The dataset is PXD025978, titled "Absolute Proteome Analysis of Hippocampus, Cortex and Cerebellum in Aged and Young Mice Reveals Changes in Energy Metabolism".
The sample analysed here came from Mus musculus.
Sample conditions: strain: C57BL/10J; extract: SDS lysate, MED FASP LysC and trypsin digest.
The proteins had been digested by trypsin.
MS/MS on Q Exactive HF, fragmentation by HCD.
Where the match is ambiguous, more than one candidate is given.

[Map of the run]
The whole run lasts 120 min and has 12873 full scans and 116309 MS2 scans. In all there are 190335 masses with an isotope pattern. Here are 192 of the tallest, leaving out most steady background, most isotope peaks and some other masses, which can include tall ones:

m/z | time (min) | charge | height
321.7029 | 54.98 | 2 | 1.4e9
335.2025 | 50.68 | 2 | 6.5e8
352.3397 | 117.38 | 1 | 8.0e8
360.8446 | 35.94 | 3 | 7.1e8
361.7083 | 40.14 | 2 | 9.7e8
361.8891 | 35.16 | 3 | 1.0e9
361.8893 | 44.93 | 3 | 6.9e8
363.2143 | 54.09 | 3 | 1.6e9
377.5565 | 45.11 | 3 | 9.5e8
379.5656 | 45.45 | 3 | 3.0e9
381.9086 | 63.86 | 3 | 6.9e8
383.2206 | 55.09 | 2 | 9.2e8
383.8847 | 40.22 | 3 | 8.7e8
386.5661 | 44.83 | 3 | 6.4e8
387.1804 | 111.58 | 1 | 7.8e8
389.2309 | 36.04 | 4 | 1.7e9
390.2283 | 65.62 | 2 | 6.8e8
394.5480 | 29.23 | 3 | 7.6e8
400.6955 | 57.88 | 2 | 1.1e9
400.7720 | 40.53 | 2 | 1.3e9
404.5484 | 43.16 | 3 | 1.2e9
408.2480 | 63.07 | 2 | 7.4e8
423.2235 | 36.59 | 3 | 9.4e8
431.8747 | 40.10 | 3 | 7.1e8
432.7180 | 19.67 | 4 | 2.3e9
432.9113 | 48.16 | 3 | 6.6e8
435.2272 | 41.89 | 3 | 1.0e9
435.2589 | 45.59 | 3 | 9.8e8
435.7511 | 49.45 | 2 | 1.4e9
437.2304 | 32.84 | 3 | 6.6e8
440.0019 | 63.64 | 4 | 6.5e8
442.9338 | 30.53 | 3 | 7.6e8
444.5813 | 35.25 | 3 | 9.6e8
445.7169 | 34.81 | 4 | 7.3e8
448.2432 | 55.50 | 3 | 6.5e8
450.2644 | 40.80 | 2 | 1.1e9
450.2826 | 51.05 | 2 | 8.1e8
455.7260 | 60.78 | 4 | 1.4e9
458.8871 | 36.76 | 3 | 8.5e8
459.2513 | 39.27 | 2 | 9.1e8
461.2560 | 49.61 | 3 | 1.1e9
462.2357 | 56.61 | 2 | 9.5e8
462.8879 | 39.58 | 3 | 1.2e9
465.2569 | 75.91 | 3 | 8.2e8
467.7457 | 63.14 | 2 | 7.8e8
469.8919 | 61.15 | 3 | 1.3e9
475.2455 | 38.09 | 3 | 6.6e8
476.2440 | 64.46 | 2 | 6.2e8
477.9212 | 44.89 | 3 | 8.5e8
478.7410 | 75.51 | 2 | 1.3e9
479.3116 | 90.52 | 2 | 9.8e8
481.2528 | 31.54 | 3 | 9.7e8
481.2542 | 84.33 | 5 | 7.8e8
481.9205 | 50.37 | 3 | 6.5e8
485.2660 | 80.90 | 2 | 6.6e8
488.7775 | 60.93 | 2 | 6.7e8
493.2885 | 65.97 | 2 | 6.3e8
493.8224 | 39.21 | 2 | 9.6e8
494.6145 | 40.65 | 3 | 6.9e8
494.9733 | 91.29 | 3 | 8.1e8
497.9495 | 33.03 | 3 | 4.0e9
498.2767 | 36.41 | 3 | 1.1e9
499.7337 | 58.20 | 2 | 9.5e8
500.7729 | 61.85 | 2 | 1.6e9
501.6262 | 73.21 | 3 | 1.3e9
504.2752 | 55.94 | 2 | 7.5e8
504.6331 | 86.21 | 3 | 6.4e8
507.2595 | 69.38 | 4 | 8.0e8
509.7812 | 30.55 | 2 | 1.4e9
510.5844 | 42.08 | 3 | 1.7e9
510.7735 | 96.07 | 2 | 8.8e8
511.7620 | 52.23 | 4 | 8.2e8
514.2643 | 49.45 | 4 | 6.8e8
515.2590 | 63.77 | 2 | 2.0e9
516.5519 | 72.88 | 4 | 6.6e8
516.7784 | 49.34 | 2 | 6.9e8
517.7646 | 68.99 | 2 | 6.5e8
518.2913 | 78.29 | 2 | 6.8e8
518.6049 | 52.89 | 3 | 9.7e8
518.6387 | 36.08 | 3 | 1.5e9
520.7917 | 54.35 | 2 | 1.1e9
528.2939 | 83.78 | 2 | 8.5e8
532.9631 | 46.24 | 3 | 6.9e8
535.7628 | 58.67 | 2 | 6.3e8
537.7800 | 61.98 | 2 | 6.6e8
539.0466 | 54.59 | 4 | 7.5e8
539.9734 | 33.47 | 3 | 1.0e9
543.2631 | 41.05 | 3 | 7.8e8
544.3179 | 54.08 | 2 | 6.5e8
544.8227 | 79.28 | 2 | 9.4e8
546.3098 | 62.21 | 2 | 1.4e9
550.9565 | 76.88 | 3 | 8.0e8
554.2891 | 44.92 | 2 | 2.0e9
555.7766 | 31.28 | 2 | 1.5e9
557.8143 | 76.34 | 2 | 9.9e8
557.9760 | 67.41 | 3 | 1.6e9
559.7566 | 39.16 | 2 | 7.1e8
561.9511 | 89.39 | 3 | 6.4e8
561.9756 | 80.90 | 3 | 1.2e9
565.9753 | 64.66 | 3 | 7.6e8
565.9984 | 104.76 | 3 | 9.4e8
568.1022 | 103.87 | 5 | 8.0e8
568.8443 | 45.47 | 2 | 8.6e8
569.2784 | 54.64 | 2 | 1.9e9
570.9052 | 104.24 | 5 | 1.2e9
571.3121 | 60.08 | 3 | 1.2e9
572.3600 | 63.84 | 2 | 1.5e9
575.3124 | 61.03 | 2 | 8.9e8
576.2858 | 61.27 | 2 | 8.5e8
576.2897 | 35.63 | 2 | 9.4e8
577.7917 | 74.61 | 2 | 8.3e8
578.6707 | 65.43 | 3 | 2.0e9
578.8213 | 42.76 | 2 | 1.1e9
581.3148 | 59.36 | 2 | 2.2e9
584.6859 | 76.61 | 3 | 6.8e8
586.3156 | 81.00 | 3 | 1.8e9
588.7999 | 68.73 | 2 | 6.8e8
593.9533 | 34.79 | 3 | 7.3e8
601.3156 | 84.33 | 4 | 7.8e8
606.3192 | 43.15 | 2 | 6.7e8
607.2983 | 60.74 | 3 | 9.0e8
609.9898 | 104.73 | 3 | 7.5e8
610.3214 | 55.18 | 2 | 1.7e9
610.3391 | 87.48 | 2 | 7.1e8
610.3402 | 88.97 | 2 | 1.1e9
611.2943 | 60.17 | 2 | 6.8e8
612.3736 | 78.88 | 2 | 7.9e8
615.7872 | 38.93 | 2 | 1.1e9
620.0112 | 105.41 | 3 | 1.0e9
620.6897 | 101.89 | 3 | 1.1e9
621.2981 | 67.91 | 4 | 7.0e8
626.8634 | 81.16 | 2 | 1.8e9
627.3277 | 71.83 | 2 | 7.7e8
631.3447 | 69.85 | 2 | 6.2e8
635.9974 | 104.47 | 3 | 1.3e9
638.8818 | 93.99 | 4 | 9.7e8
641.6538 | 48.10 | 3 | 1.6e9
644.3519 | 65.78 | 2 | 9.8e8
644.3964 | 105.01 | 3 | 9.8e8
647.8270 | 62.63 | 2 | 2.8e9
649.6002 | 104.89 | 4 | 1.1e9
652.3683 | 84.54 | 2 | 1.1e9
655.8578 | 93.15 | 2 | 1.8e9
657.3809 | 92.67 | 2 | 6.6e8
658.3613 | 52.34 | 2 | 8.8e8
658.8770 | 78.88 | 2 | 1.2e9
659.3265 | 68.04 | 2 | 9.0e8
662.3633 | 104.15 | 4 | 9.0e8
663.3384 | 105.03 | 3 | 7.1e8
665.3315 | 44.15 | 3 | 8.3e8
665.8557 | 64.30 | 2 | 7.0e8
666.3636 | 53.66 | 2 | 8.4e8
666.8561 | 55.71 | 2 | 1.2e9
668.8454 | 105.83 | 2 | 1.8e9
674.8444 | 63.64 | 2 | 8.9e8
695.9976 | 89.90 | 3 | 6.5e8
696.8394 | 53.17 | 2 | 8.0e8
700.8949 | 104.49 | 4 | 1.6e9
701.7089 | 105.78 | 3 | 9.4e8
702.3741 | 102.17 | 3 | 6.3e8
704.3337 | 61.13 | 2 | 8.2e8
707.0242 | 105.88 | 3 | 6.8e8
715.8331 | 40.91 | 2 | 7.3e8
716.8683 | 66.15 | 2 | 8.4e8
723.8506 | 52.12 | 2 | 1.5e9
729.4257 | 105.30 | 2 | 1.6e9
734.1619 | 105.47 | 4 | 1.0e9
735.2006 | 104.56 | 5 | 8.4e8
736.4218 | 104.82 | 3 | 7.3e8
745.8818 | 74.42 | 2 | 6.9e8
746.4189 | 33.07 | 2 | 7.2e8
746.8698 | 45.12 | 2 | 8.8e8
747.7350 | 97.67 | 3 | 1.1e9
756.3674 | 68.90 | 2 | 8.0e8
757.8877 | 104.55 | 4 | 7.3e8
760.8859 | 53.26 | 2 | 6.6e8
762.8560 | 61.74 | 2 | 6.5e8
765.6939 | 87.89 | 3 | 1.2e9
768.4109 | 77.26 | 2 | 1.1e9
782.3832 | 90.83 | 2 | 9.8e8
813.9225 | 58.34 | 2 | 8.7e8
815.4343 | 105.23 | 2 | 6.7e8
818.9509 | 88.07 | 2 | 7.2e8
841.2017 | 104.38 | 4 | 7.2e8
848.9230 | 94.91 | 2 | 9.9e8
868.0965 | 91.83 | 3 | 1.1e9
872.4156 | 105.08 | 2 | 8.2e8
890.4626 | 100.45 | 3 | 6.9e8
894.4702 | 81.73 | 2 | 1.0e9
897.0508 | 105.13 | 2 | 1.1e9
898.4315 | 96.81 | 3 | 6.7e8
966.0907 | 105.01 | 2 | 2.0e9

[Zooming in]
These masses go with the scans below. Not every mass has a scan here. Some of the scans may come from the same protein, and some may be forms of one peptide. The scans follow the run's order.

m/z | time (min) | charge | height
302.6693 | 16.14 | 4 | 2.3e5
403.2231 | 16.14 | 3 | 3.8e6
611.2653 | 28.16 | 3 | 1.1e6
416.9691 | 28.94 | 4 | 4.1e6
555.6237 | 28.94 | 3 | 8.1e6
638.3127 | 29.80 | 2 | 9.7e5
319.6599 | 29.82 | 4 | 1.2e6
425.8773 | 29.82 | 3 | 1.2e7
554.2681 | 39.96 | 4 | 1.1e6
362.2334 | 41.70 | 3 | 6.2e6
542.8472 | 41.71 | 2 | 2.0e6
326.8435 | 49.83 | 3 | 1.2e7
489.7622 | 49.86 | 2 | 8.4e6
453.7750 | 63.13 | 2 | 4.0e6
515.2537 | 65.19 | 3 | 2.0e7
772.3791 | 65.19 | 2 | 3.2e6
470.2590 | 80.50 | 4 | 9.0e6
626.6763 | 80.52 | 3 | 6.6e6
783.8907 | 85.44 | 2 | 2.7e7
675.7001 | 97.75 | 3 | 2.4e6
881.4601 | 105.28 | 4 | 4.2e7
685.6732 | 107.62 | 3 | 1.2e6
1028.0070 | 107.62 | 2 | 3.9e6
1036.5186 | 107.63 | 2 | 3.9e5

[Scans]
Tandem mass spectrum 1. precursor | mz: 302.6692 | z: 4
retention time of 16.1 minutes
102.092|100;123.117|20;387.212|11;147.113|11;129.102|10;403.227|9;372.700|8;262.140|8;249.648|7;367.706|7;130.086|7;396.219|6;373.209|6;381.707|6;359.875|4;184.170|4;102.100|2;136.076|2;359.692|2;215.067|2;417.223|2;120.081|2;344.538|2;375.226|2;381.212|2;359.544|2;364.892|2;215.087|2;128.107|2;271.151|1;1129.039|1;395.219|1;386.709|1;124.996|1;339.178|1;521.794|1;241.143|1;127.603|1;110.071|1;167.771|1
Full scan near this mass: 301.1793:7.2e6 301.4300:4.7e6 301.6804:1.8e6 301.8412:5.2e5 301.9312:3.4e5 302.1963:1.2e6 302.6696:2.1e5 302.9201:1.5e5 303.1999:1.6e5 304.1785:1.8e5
Call: RGGARYTALDK
Posterior probability: 99%
Peak identities: y1-H2O = 129.102, y1-NH3 = 130.086, Y immonium = 136.076, y1 = 147.113, b5++ = 249.648, y2 = 262.140, b3 = 271.151, b7-H2O++ = 372.700, y3 = 375.226, b7++ = 381.707, precursor+++ = 403.227, b8++ = 417.223

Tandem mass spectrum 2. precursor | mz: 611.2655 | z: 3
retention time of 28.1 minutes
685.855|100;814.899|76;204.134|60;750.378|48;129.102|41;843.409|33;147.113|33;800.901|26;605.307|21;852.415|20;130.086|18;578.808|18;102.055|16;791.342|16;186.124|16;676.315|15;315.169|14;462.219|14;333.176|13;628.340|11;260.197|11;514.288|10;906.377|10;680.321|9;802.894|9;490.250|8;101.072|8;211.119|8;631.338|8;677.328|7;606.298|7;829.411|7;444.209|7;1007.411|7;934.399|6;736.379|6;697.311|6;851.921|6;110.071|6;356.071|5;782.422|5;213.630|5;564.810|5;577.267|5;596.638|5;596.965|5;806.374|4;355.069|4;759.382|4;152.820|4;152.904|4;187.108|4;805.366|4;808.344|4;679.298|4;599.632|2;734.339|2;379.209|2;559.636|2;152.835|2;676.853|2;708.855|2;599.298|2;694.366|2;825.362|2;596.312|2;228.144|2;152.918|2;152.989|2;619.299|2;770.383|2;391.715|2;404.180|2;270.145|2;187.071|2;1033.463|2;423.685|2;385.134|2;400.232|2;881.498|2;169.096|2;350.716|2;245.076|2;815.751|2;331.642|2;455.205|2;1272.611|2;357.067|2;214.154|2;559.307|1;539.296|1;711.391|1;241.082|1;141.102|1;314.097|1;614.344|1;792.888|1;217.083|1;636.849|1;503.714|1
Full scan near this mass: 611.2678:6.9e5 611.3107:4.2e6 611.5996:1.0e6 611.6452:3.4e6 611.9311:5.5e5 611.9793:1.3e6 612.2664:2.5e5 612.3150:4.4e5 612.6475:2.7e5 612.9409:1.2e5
Call: QLHQSCQTDDGEDDLK
Posterior probability: 99%
Peak identities: a1 = 101.072, E immonium = 102.055, H immonium = 110.071, y1-H2O = 129.102, y1-NH3 = 130.086, y1 = 147.113, a2 = 214.154, y2 = 260.197, b3 = 379.209, b7-H2O++ = 404.180, b8-NH3++ = 455.205, y4 = 490.250, b5-NH3 = 577.267, y5 = 619.299, y6 = 676.315, b6-H2O = 679.298, b6 = 697.311, y7 = 791.342, b7-NH3 = 808.344, b7 = 825.362, y8 = 906.377, y9 = 1007.411

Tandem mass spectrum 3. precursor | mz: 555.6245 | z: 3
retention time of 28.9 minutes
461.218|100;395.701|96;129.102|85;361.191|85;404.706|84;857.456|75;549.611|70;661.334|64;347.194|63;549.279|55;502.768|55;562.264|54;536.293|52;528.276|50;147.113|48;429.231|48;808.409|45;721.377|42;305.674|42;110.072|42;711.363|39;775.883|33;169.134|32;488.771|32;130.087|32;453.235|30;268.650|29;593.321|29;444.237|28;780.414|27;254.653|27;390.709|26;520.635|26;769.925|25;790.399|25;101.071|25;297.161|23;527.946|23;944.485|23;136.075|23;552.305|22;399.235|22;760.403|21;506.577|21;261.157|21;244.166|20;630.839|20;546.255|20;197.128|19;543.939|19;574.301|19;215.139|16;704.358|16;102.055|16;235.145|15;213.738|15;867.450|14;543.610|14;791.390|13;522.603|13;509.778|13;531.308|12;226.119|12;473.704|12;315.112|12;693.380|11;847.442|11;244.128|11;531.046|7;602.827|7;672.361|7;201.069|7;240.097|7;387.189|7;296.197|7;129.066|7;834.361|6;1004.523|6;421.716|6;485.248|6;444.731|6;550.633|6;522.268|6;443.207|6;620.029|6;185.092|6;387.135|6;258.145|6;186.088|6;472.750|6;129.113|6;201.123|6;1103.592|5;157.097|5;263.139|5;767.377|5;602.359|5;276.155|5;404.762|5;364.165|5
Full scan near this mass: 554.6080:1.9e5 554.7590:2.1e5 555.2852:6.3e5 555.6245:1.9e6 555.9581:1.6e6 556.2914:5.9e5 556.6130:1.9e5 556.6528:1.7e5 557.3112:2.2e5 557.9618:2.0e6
Call: RELHGQSPVVTPCNK
Posterior probability: 99%
Peak identities: Q immonium = 101.071, E immonium = 102.055, H immonium = 110.072, y1-H2O = 129.102, a1 = 129.113, y1-NH3 = 130.087, y1 = 147.113, int(SP-CO) = 157.097, int(PV-CO) = 169.134, int(SP) = 185.092, int(GQ) = 186.088, int(PV) = 197.128, int(PC) = 201.069, int(VT) = 201.123, y2-NH3 = 244.128, y2 = 261.157, b4++ = 268.650, int(PVV) = 296.197, b5++ = 297.161, int(PCN) = 315.112, b6++ = 361.191, y3 = 364.165, b7-H2O++ = 395.701, b3 = 399.235, b7++ = 404.706, y8++ = 429.231, y4-H2O = 443.207, b8++ = 453.235, y4 = 461.218, y9++ = 472.750, b9++ = 502.768, b4 = 536.293, b10++ = 552.305, y5 = 562.264, b5 = 593.321, b11++ = 602.827, y6 = 661.334, a6 = 693.380, b6 = 721.377, y7 = 760.403, a7 = 780.414, b7-H2O = 790.399, b7-NH3 = 791.390, b7 = 808.409, y8 = 857.456, y9 = 944.485, b9 = 1004.523, b10 = 1103.592

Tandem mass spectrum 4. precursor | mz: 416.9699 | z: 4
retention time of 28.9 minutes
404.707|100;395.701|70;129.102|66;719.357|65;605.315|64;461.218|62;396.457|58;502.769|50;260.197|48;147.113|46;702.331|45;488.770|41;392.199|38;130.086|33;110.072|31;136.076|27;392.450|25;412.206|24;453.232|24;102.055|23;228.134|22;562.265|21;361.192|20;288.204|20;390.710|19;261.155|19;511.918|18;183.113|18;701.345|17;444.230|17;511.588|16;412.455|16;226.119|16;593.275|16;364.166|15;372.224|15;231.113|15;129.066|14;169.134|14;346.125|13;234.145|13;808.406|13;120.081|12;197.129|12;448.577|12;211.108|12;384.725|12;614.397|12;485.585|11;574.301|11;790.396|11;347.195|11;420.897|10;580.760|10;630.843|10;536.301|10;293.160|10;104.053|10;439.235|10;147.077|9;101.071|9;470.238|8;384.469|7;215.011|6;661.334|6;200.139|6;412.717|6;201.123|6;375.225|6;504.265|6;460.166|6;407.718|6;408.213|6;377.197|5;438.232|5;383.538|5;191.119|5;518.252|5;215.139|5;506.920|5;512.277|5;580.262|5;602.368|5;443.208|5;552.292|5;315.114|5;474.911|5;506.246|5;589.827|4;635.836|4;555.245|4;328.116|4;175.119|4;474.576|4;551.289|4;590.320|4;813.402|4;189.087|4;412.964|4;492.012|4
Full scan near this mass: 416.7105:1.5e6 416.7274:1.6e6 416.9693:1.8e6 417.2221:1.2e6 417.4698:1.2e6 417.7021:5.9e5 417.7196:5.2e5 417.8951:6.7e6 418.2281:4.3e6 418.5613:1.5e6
Same neutral mass as scan 3, at another charge and at about the same time. The peaks in common include scan 3's b8++, b9++, y1, y2, y3, y4, y5 and y6.
Call: RELHGQSPVVTPCNK
Posterior probability: 99%
Peak identities: Q immonium = 101.071, E immonium = 102.055, H immonium = 110.072, y1-H2O = 129.102, y1-NH3 = 130.086, y1 = 147.113, b3-H2O++ = 191.119, y4++ = 231.113, y2 = 261.155, int(PCN) = 315.114, b6++ = 361.192, y3 = 364.166, b7-H2O++ = 395.701, b7++ = 404.707, precursor-NH3++++ = 412.717, y4-H2O = 443.208, b8-H2O++ = 444.230, b8++ = 453.232, y4 = 461.218, b9++ = 502.769, b14+++ = 506.920, b4 = 536.301, y5 = 562.265, y6 = 661.334, b7-H2O = 790.396, b7 = 808.406

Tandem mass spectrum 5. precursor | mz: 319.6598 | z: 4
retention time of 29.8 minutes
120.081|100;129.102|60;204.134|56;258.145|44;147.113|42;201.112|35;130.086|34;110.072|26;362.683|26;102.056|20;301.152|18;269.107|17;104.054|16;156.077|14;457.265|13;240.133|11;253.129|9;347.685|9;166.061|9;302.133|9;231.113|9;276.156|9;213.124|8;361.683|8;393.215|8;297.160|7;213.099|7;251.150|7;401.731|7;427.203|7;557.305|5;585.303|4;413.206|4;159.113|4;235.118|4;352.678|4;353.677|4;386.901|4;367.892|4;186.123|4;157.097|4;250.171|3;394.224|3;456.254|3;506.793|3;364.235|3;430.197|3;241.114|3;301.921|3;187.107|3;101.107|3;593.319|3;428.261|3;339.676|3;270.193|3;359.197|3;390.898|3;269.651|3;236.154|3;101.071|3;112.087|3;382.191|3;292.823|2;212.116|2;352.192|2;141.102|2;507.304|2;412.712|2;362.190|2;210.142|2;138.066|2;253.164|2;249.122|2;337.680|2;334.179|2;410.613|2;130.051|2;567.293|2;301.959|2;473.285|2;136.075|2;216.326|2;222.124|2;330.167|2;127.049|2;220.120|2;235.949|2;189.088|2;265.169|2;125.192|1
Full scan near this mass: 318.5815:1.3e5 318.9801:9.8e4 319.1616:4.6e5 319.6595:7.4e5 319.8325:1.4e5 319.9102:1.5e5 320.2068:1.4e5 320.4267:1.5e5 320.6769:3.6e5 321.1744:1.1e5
Call: MHLREGEFEK
Posterior probability: 99%
Peak identities: K immonium = 101.107, E immonium = 102.056, M immonium = 104.054, H immonium = 110.072, R-NH3 immonium = 112.087, F immonium = 120.081, y1-H2O = 129.102, y1-NH3 = 130.086, y1 = 147.113, y3++ = 212.116, a2 = 241.114, int(HL) = 251.150, y2-H2O = 258.145, b2 = 269.107, b4++ = 269.651, int(LR) = 270.193, y2 = 276.156, b6-H2O++ = 353.677, b6++ = 362.683, b3 = 382.191, b7++ = 427.203, int(LREG) = 456.254

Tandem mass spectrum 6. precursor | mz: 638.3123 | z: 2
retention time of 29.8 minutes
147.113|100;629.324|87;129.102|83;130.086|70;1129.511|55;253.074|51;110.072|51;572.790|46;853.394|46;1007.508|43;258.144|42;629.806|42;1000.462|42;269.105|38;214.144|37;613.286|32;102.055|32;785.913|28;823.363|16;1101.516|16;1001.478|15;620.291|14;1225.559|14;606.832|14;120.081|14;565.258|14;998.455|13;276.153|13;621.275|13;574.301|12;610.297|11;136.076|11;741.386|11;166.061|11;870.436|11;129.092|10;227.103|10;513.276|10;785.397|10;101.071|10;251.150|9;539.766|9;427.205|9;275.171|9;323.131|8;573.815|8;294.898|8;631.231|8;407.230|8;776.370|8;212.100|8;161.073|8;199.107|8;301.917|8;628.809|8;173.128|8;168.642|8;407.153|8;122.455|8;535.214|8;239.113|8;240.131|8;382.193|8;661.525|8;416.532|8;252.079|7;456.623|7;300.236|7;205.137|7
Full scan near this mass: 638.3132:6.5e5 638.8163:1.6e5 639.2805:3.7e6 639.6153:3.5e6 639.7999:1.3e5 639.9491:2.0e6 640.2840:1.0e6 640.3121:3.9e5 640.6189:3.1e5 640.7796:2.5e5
Same neutral mass as scan 5, at another charge and at about the same time. Recurring here: that scan's b2, b3, b7++, y1 and y2.
Call: MHLREGEFEK
Posterior probability: 98%
Peak identities: E immonium = 102.055, H immonium = 110.072, F immonium = 120.081, y1-H2O = 129.102, y1-NH3 = 130.086, y1 = 147.113, int(HL) = 251.150, y2-H2O = 258.144, b2 = 269.105, y2 = 276.153, b3 = 382.193, b7++ = 427.205, b9++ = 565.258, y9++ = 572.790, precursor-NH3++ = 629.806, b7 = 853.394, b8 = 1000.462, y8 = 1007.508, a9 = 1101.516, b9 = 1129.511

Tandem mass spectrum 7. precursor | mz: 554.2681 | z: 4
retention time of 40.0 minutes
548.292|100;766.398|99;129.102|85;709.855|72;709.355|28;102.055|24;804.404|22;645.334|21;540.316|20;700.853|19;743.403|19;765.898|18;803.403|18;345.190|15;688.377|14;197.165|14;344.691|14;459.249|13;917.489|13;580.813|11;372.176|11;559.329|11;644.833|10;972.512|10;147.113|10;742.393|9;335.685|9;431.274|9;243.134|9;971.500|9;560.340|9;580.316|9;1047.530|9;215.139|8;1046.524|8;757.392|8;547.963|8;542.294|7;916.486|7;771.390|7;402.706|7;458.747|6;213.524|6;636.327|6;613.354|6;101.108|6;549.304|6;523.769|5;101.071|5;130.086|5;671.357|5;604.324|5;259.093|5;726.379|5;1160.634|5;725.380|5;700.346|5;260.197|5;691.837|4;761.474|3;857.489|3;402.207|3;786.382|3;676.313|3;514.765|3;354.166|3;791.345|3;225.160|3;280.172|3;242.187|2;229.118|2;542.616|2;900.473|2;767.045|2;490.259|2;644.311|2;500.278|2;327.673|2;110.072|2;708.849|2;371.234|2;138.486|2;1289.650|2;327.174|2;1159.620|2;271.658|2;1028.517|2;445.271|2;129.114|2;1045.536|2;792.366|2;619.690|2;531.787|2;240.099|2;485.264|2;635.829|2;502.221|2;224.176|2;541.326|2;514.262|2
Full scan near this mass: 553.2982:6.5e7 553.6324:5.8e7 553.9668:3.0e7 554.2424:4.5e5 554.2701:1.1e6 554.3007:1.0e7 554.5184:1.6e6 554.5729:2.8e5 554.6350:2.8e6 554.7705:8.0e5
Relative to scan 2, this peptide measures about 382.27 Da heavier. Recurring here: that scan's y1, y2, y4, y6 and y7. Moved by the same mass: that scan's b3 to 761.474 (b6 here).
Call: ILRQLHQSCQTDDGEDDLK
Posterior probability: 90%
Peak identities: Q immonium = 101.071, K immonium = 101.108, E immonium = 102.055, H immonium = 110.072, y1-H2O = 129.102, R immonium = 129.114, y1-NH3 = 130.086, y1 = 147.113, y2 = 260.197, b7++ = 445.271, y4 = 490.259, b9-NH3++ = 531.787, b10++ = 604.324, y6 = 676.313, b6 = 761.474, y7 = 791.345
Another precursor seems to contribute: KLEELELDEQQRK (3+, m/z 553.30): b2 = 242.187, y3 = 431.274, y4 = 559.329, b5 = 613.354, y5 = 688.377, y6 = 803.403, y7 = 916.486, y8 = 1045.536

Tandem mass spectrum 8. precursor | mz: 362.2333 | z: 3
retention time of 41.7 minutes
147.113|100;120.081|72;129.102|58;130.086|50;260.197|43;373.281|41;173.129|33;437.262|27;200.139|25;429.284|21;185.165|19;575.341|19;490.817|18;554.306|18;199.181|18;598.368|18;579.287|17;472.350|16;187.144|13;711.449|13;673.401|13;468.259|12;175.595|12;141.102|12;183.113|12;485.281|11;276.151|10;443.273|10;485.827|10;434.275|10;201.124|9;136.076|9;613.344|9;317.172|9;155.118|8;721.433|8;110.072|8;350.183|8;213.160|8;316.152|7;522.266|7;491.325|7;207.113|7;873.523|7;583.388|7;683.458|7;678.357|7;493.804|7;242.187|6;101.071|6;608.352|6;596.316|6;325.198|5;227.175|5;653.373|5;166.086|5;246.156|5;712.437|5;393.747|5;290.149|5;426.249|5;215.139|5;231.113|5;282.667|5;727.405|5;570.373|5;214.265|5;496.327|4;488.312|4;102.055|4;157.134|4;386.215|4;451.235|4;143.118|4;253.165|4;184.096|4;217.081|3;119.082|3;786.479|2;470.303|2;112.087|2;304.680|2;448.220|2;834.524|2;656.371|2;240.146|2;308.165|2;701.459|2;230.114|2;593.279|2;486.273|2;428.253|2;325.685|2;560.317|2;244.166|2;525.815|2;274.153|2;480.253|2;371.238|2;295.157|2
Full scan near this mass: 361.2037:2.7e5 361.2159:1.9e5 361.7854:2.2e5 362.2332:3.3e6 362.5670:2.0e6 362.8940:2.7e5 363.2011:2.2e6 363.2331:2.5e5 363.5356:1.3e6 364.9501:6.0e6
Call: NIRTQVLIK
Posterior probability: 99%
Peak identities: Q immonium = 101.071, R-NH3 immonium = 112.087, y1-H2O = 129.102, y1-NH3 = 130.086, y1 = 147.113, y3++ = 187.144, a2 = 200.139, y2-H2O = 242.187, y2 = 260.197, int(IRT) = 371.238, y3 = 373.281, int(RTQ) = 386.215, y7++ = 429.284, b4-NH3 = 468.259, y4 = 472.350, b4 = 485.281, y8++ = 485.827, y5-NH3 = 583.388, b5-NH3 = 596.316, b5 = 613.344, y6 = 701.459

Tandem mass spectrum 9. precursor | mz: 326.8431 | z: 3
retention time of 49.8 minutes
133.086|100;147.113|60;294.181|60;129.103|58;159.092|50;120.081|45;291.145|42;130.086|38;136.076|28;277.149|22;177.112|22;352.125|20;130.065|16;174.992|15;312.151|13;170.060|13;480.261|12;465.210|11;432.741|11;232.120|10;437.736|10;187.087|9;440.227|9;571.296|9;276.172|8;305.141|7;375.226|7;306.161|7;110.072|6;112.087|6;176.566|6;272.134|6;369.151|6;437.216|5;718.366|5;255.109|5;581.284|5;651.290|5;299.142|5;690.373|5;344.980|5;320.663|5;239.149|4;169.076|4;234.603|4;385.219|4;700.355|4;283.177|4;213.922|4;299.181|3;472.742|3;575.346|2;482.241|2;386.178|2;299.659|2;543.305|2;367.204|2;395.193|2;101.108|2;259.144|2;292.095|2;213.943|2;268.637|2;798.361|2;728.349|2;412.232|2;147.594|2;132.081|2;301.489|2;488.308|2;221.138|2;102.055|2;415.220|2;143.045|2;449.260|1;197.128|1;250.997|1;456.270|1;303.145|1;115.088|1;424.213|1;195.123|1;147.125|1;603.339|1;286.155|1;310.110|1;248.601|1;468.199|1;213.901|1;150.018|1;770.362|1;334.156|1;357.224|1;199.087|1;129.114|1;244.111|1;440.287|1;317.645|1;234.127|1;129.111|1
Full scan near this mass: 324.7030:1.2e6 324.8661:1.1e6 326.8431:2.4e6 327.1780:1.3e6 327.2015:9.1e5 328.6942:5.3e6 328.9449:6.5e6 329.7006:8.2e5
Call: NDRLWFK
Posterior probability: 99%
Peak identities: K immonium = 101.108, R-NH3 immonium = 112.087, F immonium = 120.081, y1-H2O = 129.103, R immonium = 129.114, y1-NH3 = 130.086, y1 = 147.113, y2++ = 147.594, W immonium = 159.092, y3-NH3++ = 232.120, y2-H2O = 276.172, y2 = 294.181, b3-NH3 = 369.151, y5++ = 375.226, int(DRL) = 385.219, b3 = 386.178, y6++ = 432.741, int(RLW) = 456.270, y3 = 480.261, int(DRLW) = 571.296, int(RLWF) = 603.339

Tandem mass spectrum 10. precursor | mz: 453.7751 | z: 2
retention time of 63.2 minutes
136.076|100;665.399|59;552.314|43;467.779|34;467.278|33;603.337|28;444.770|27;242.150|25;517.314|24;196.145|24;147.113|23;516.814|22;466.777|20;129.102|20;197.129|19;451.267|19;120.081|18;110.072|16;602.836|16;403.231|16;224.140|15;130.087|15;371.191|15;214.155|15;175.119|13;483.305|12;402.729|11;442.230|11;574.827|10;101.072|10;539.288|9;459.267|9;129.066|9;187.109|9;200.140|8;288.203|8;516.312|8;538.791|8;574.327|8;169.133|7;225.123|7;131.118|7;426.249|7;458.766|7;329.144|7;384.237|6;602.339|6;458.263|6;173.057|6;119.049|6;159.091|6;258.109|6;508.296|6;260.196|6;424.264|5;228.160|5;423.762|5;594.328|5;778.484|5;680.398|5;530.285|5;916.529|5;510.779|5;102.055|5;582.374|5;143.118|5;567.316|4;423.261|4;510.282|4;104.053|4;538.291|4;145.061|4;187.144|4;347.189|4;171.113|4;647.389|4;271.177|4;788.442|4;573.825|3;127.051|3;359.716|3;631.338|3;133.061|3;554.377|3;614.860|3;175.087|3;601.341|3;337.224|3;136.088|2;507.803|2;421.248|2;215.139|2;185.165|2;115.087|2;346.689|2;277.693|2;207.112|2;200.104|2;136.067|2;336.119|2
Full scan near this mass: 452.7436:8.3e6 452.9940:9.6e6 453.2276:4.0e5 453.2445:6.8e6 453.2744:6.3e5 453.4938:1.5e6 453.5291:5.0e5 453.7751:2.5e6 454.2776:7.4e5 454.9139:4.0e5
Call: QLLTYIR
Posterior probability: 99%
Peak identities: a1 = 101.072, Y immonium = 136.076, y1 = 175.119, a2 = 214.155, b2-H2O = 224.140, b2-NH3 = 225.123, b2 = 242.150, y2-NH3 = 271.177, y2 = 288.203, b3-H2O = 337.224, precursor-H2O++ = 444.770, y3 = 451.267, y4 = 552.314, b5-H2O = 601.341, y5-H2O = 647.389, y5 = 665.399, y6 = 778.484

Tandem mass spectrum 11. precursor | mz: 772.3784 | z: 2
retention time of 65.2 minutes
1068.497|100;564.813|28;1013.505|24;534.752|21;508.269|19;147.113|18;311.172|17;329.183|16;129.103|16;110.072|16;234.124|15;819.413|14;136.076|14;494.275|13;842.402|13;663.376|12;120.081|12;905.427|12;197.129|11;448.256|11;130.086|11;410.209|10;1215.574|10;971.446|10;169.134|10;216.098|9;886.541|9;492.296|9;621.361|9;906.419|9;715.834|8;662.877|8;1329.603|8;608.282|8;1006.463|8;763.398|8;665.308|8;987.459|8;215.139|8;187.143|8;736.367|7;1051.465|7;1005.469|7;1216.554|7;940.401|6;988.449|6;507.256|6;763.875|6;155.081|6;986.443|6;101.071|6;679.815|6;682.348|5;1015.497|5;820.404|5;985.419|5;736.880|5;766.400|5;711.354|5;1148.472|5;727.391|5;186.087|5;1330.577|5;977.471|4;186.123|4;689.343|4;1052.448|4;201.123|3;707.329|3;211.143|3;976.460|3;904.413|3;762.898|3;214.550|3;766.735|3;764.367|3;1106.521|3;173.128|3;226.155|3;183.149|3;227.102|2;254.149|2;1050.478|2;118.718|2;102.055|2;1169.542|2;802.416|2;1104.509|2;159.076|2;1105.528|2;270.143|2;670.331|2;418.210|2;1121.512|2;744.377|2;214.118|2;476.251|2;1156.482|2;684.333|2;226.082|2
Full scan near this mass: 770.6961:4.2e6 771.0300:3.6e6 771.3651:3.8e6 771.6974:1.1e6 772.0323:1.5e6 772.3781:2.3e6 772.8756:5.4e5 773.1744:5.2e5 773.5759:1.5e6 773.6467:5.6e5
Call: LTNFPEMMNRYK
Posterior probability: 99%
Peak identities: E immonium = 102.055, F immonium = 120.081, y1-H2O = 129.103, y1-NH3 = 130.086, Y immonium = 136.076, y1 = 147.113, a2 = 187.143, b2-H2O = 197.129, b2 = 215.139, int(TN) = 216.098, int(PE) = 227.102, b3-H2O = 311.172, b3 = 329.183, a4 = 448.256, b4 = 476.251, y8++ = 534.752, y9++ = 608.282, y10++ = 665.308, b6-H2O = 684.333, y5 = 711.354, y11++ = 715.834, y6 = 842.402, y7 = 971.446, y8-H2O = 1050.478, y8-NH3 = 1051.465, y8 = 1068.497, y9 = 1215.574, b10-H2O = 1216.554, y10 = 1329.603

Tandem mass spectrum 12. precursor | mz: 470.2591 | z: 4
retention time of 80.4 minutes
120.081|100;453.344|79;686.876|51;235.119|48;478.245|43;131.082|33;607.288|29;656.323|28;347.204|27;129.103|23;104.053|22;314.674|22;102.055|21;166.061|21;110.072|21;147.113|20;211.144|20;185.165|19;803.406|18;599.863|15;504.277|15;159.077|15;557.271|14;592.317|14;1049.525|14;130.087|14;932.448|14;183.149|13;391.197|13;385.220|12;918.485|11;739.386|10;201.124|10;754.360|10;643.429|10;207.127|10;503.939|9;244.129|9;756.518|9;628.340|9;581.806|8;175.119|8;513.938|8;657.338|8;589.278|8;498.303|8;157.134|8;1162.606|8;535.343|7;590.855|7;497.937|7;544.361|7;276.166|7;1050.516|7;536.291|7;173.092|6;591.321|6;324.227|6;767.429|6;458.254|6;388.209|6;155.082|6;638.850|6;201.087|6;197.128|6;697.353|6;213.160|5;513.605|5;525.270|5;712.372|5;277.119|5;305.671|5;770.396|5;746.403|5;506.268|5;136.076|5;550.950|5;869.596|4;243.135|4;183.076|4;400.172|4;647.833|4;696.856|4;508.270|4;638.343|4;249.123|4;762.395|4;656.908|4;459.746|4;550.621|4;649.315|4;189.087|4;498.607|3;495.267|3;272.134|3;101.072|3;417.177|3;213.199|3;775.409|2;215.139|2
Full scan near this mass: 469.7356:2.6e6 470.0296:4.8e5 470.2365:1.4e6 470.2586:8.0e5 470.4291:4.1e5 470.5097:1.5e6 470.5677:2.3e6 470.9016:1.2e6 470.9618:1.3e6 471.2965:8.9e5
Call: SAIPHPLIMGVIRECGGK
Posterior probability: 99%
Peak identities: E immonium = 102.055, M immonium = 104.053, H immonium = 110.072, y1-H2O = 129.103, y1-NH3 = 130.087, y3++ = 131.082, y1 = 147.113, b2 = 159.077, y3-NH3 = 244.129, int(PLI) = 324.227, y11+++ = 388.209, y13+++ = 458.254, y9++ = 459.746, int(VIRE) = 498.303, y14+++ = 503.939, y14+++ 13C = 504.277, b5 = 506.268, y10++ = 525.270, y15+++ = 536.291, y11++ = 581.806, y6 = 649.315, y13++ = 686.876, y14-H2O++ = 746.403, y7 = 762.395, y9 = 918.485, y10 = 1049.525, y11 = 1162.606
Another precursor seems to contribute: DGVREVFEMATR (3+, m/z 470.57): y1 = 175.119, y2 = 276.166, y3 = 347.204, y4 = 478.245, b5 = 557.271, y5 = 607.288, y6 = 754.360, b7 = 803.406, b8 = 932.448

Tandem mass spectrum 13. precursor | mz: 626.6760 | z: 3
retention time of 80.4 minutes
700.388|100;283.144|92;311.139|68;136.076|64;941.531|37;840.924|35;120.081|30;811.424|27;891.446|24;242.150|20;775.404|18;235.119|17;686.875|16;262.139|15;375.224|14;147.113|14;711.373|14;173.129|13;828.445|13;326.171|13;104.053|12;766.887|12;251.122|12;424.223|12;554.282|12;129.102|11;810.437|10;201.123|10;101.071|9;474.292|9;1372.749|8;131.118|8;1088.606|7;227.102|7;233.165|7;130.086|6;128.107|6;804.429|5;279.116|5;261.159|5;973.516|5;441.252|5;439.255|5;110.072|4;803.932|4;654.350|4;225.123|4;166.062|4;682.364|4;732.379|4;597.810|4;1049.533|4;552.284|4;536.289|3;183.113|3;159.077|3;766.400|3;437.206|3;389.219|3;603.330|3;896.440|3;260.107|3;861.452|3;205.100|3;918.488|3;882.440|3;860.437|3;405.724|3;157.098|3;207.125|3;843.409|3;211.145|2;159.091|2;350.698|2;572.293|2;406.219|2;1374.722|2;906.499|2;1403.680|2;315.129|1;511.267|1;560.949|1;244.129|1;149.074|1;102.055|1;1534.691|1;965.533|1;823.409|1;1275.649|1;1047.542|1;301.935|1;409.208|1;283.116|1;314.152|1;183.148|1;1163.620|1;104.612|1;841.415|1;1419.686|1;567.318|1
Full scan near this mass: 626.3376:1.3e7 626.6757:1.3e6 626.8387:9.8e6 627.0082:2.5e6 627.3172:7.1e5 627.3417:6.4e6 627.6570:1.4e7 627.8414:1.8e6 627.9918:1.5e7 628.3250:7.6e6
Same neutral mass as scan 12, in a different charge state and at about the same time. Shared peaks include scan 12's b2, y1, y9, y10, y13++ and y15+++.
Call: SAIPHPLIMGVIRECGGK
Posterior probability: 90%
Peak identities: E immonium = 102.055, M immonium = 104.053, H immonium = 110.072, y1-H2O = 129.102, y1-NH3 = 130.086, y1 = 147.113, b2 = 159.077, y3-NH3 = 244.129, y3 = 261.159, y15+++ = 536.289, b6 = 603.330, y13++ = 686.875, y15++ = 803.932, y15++ 13C = 804.429, y8 = 861.452, y9 = 918.488, y10 = 1049.533, y13 = 1372.749
Another precursor seems to contribute: YFLQPEVLDK (2+, m/z 626.34): y2 = 262.139, b2 = 311.139, y3 = 375.224, b3 = 424.223, y4 = 474.292, b4 = 552.284, y6 = 700.388, y7 = 828.445, y8 = 941.531, y9 = 1088.606

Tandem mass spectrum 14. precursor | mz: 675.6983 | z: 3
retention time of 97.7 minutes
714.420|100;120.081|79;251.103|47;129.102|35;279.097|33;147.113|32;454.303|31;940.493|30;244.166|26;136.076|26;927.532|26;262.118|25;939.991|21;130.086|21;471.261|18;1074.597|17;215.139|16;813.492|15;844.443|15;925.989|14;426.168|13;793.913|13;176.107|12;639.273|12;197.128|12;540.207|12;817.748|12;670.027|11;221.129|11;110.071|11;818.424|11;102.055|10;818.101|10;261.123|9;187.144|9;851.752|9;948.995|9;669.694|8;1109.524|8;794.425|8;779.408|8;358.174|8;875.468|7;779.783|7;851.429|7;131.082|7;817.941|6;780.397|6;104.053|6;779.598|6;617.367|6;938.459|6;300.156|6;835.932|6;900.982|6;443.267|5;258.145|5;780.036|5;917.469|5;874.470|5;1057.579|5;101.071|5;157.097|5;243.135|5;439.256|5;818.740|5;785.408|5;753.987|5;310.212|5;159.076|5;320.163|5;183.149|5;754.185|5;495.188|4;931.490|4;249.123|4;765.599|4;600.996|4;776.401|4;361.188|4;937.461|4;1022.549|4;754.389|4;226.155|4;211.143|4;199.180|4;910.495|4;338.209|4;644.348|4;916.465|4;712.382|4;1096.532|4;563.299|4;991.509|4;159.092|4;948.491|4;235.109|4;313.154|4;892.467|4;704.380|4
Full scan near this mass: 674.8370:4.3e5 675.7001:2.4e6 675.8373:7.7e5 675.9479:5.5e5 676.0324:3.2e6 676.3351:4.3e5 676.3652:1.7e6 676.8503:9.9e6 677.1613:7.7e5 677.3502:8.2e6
Call: [-17.0265]-QLLTYIRSAVTRNYSEK
Posterior probability: 90%
Peak identities: Q immonium = 101.071, E immonium = 102.055, y1-H2O = 129.102, y1-NH3 = 130.086, Y immonium = 136.076, y1 = 147.113, a2 = 197.128, y2-H2O = 258.145, a3 = 310.212, b3 = 338.209, b4 = 439.256, b8-NH3++ = 471.261, y14+++ = 563.299, y15+++ = 600.996, precursor-H2O+++ = 669.694, precursor-NH3+++ = 670.027, y12++ = 712.382, y13-NH3++ = 785.408, y13++ = 793.913, y14-NH3++ = 835.932, y14++ = 844.443, b15++ = 875.468, y15-NH3++ = 892.467, y15++ = 900.982, b16++ = 939.991, b16++ 13C = 940.493

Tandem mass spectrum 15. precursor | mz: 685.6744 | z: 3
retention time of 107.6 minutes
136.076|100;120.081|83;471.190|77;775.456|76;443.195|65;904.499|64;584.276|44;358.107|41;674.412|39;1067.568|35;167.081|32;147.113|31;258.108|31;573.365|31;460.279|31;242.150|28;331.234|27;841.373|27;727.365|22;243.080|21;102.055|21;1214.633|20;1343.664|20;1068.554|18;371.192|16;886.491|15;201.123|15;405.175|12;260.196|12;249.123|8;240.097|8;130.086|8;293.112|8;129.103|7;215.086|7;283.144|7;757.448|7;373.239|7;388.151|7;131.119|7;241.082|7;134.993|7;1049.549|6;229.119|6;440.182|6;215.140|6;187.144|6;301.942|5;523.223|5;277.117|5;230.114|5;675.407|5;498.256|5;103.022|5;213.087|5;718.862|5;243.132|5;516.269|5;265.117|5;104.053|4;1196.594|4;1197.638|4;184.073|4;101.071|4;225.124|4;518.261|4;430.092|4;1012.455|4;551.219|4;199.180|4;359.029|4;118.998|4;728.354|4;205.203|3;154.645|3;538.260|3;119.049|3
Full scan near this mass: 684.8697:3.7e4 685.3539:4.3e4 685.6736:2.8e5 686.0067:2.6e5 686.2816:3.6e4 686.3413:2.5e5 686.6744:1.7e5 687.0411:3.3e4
Call: [-17.0265]-QMDLLQEFYETTLEALK
Posterior probability: 99%
Peak identities: Q immonium = 101.071, E immonium = 102.055, M immonium = 104.053, F immonium = 120.081, y1-H2O = 129.103, y1-NH3 = 130.086, Y immonium = 136.076, y1 = 147.113, int(TL-CO) = 187.144, int(DL-CO) = 201.123, a2 = 215.086, int(TL) = 215.140, int(LE-H2O) = 225.124, int(DL) = 229.119, int(QE-CO) = 230.114, int(QE-H2O) = 240.097, int(LQ) = 242.150, b2 = 243.080, int(LE) = 243.132, int(EF-CO) = 249.123, int(QE) = 258.108, y2 = 260.196, int(YE-CO) = 265.117, int(EF) = 277.117, int(YE) = 293.112, y3 = 331.234, b3 = 358.107, int(LQE) = 371.192, int(QEF) = 405.175, int(EFY) = 440.182, a4 = 443.195, y4 = 460.279, b4 = 471.190, int(LQEF) = 518.261, y5 = 573.365, b5 = 584.276, y6 = 674.412, y12-H2O++ = 727.365, y7-H2O = 757.448, y7 = 775.456, b7 = 841.373, y8-H2O = 886.491, y8 = 904.499, y9-H2O = 1049.549, y9 = 1067.568, y10 = 1214.633, y11 = 1343.664

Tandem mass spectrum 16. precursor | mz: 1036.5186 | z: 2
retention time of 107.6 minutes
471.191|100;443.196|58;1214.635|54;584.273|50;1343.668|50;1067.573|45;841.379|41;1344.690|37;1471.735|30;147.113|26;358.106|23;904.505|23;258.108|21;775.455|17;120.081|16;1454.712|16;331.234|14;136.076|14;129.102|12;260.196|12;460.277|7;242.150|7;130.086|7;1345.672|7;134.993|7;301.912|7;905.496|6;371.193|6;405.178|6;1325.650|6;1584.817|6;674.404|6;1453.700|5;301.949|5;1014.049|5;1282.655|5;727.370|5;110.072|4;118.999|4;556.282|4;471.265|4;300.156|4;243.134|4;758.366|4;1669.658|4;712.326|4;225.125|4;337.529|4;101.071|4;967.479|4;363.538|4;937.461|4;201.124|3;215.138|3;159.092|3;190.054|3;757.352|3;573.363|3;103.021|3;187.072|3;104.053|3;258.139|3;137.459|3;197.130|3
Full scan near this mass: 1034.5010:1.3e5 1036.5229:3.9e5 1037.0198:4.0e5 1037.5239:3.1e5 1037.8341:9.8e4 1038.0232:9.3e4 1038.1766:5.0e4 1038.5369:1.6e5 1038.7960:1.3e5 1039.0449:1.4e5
Compared with scan 15, this peptide measures about 17.02 Da heavier. Recurring here: that scan's y4, y5, y6, y7, y8, y9, y10 and y11.
Call: QMDLLQEFYETTLEALK
Posterior probability: 99%
Peak identities: a1 = 101.071, M immonium = 104.053, F immonium = 120.081, y1-H2O = 129.102, y1-NH3 = 130.086, Y immonium = 136.076, y1 = 147.113, int(TL-H2O) = 197.130, int(TL) = 215.138, int(LE-H2O) = 225.125, int(LQ) = 242.150, int(LE) = 243.134, int(QE) = 258.108, y2 = 260.196, y3 = 331.234, b3-NH3 = 358.106, int(LQE) = 371.193, int(QEF) = 405.178, y4 = 460.277, b4-NH3 = 471.191, y5 = 573.363, b5-NH3 = 584.273, y6 = 674.404, b6-NH3 = 712.326, y12-H2O++ = 727.370, y7 = 775.455, b7-NH3 = 841.379, y8 = 904.505, y9 = 1067.573, y10 = 1214.635, y11-H2O = 1325.650, y11 = 1343.668, y12-H2O = 1453.700, y12-NH3 = 1454.712, y12 = 1471.735, y13 = 1584.817

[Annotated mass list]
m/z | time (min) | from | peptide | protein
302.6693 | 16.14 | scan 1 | RGGARYTALDK | Cops2
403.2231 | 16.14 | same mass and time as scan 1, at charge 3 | RGGARYTALDK | Cops2
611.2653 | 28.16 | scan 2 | QLHQSCQTDDGEDDLK | Cops2
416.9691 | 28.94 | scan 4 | RELHGQSPVVTPCNK | Cpsf6
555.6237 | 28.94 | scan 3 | RELHGQSPVVTPCNK | Cpsf6
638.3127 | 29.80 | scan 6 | MHLREGEFEK | Cops2
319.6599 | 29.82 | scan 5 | MHLREGEFEK | Cops2
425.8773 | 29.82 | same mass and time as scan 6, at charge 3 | MHLREGEFEK | Cops2
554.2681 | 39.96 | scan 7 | ILRQLHQSCQTDDGEDDLK | Cops2
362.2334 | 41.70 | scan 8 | NIRTQVLIK | Cops2
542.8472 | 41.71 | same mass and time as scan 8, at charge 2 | NIRTQVLIK | Cops2
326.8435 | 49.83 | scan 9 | NDRLWFK | Cops2
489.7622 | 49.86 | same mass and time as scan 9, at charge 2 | NDRLWFK | Cops2
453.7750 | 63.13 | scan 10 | QLLTYIR | Cops2
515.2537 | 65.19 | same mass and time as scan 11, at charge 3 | LTNFPEMMNRYK | Cops2
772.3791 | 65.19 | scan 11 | LTNFPEMMNRYK | Cops2
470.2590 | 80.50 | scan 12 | SAIPHPLIMGVIRECGGK | Cops2
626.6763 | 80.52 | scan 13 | SAIPHPLIMGVIRECGGK | Cops2
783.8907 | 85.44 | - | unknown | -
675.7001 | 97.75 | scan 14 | [-17.0265]-QLLTYIRSAVTRNYSEK | Cops2
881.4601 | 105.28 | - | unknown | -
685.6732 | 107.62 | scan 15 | [-17.0265]-QMDLLQEFYETTLEALK | Cops2
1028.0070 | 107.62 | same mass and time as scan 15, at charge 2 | [-17.0265]-QMDLLQEFYETTLEALK | Cops2
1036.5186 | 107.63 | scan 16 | QMDLLQEFYETTLEALK | Cops2

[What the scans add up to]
- Scans 1, 2, 5, 6, 7, 8, 9, 10, 11, 12, 13, 14, 15 and 16: 11 peptides of COP9 signalosome complex subunit 2 (Cops2, P61202). These scans cover residues 82-110, 124-140, 144-150, 171-189, 226-253, 353-361 and 416-426 of its 443 residues.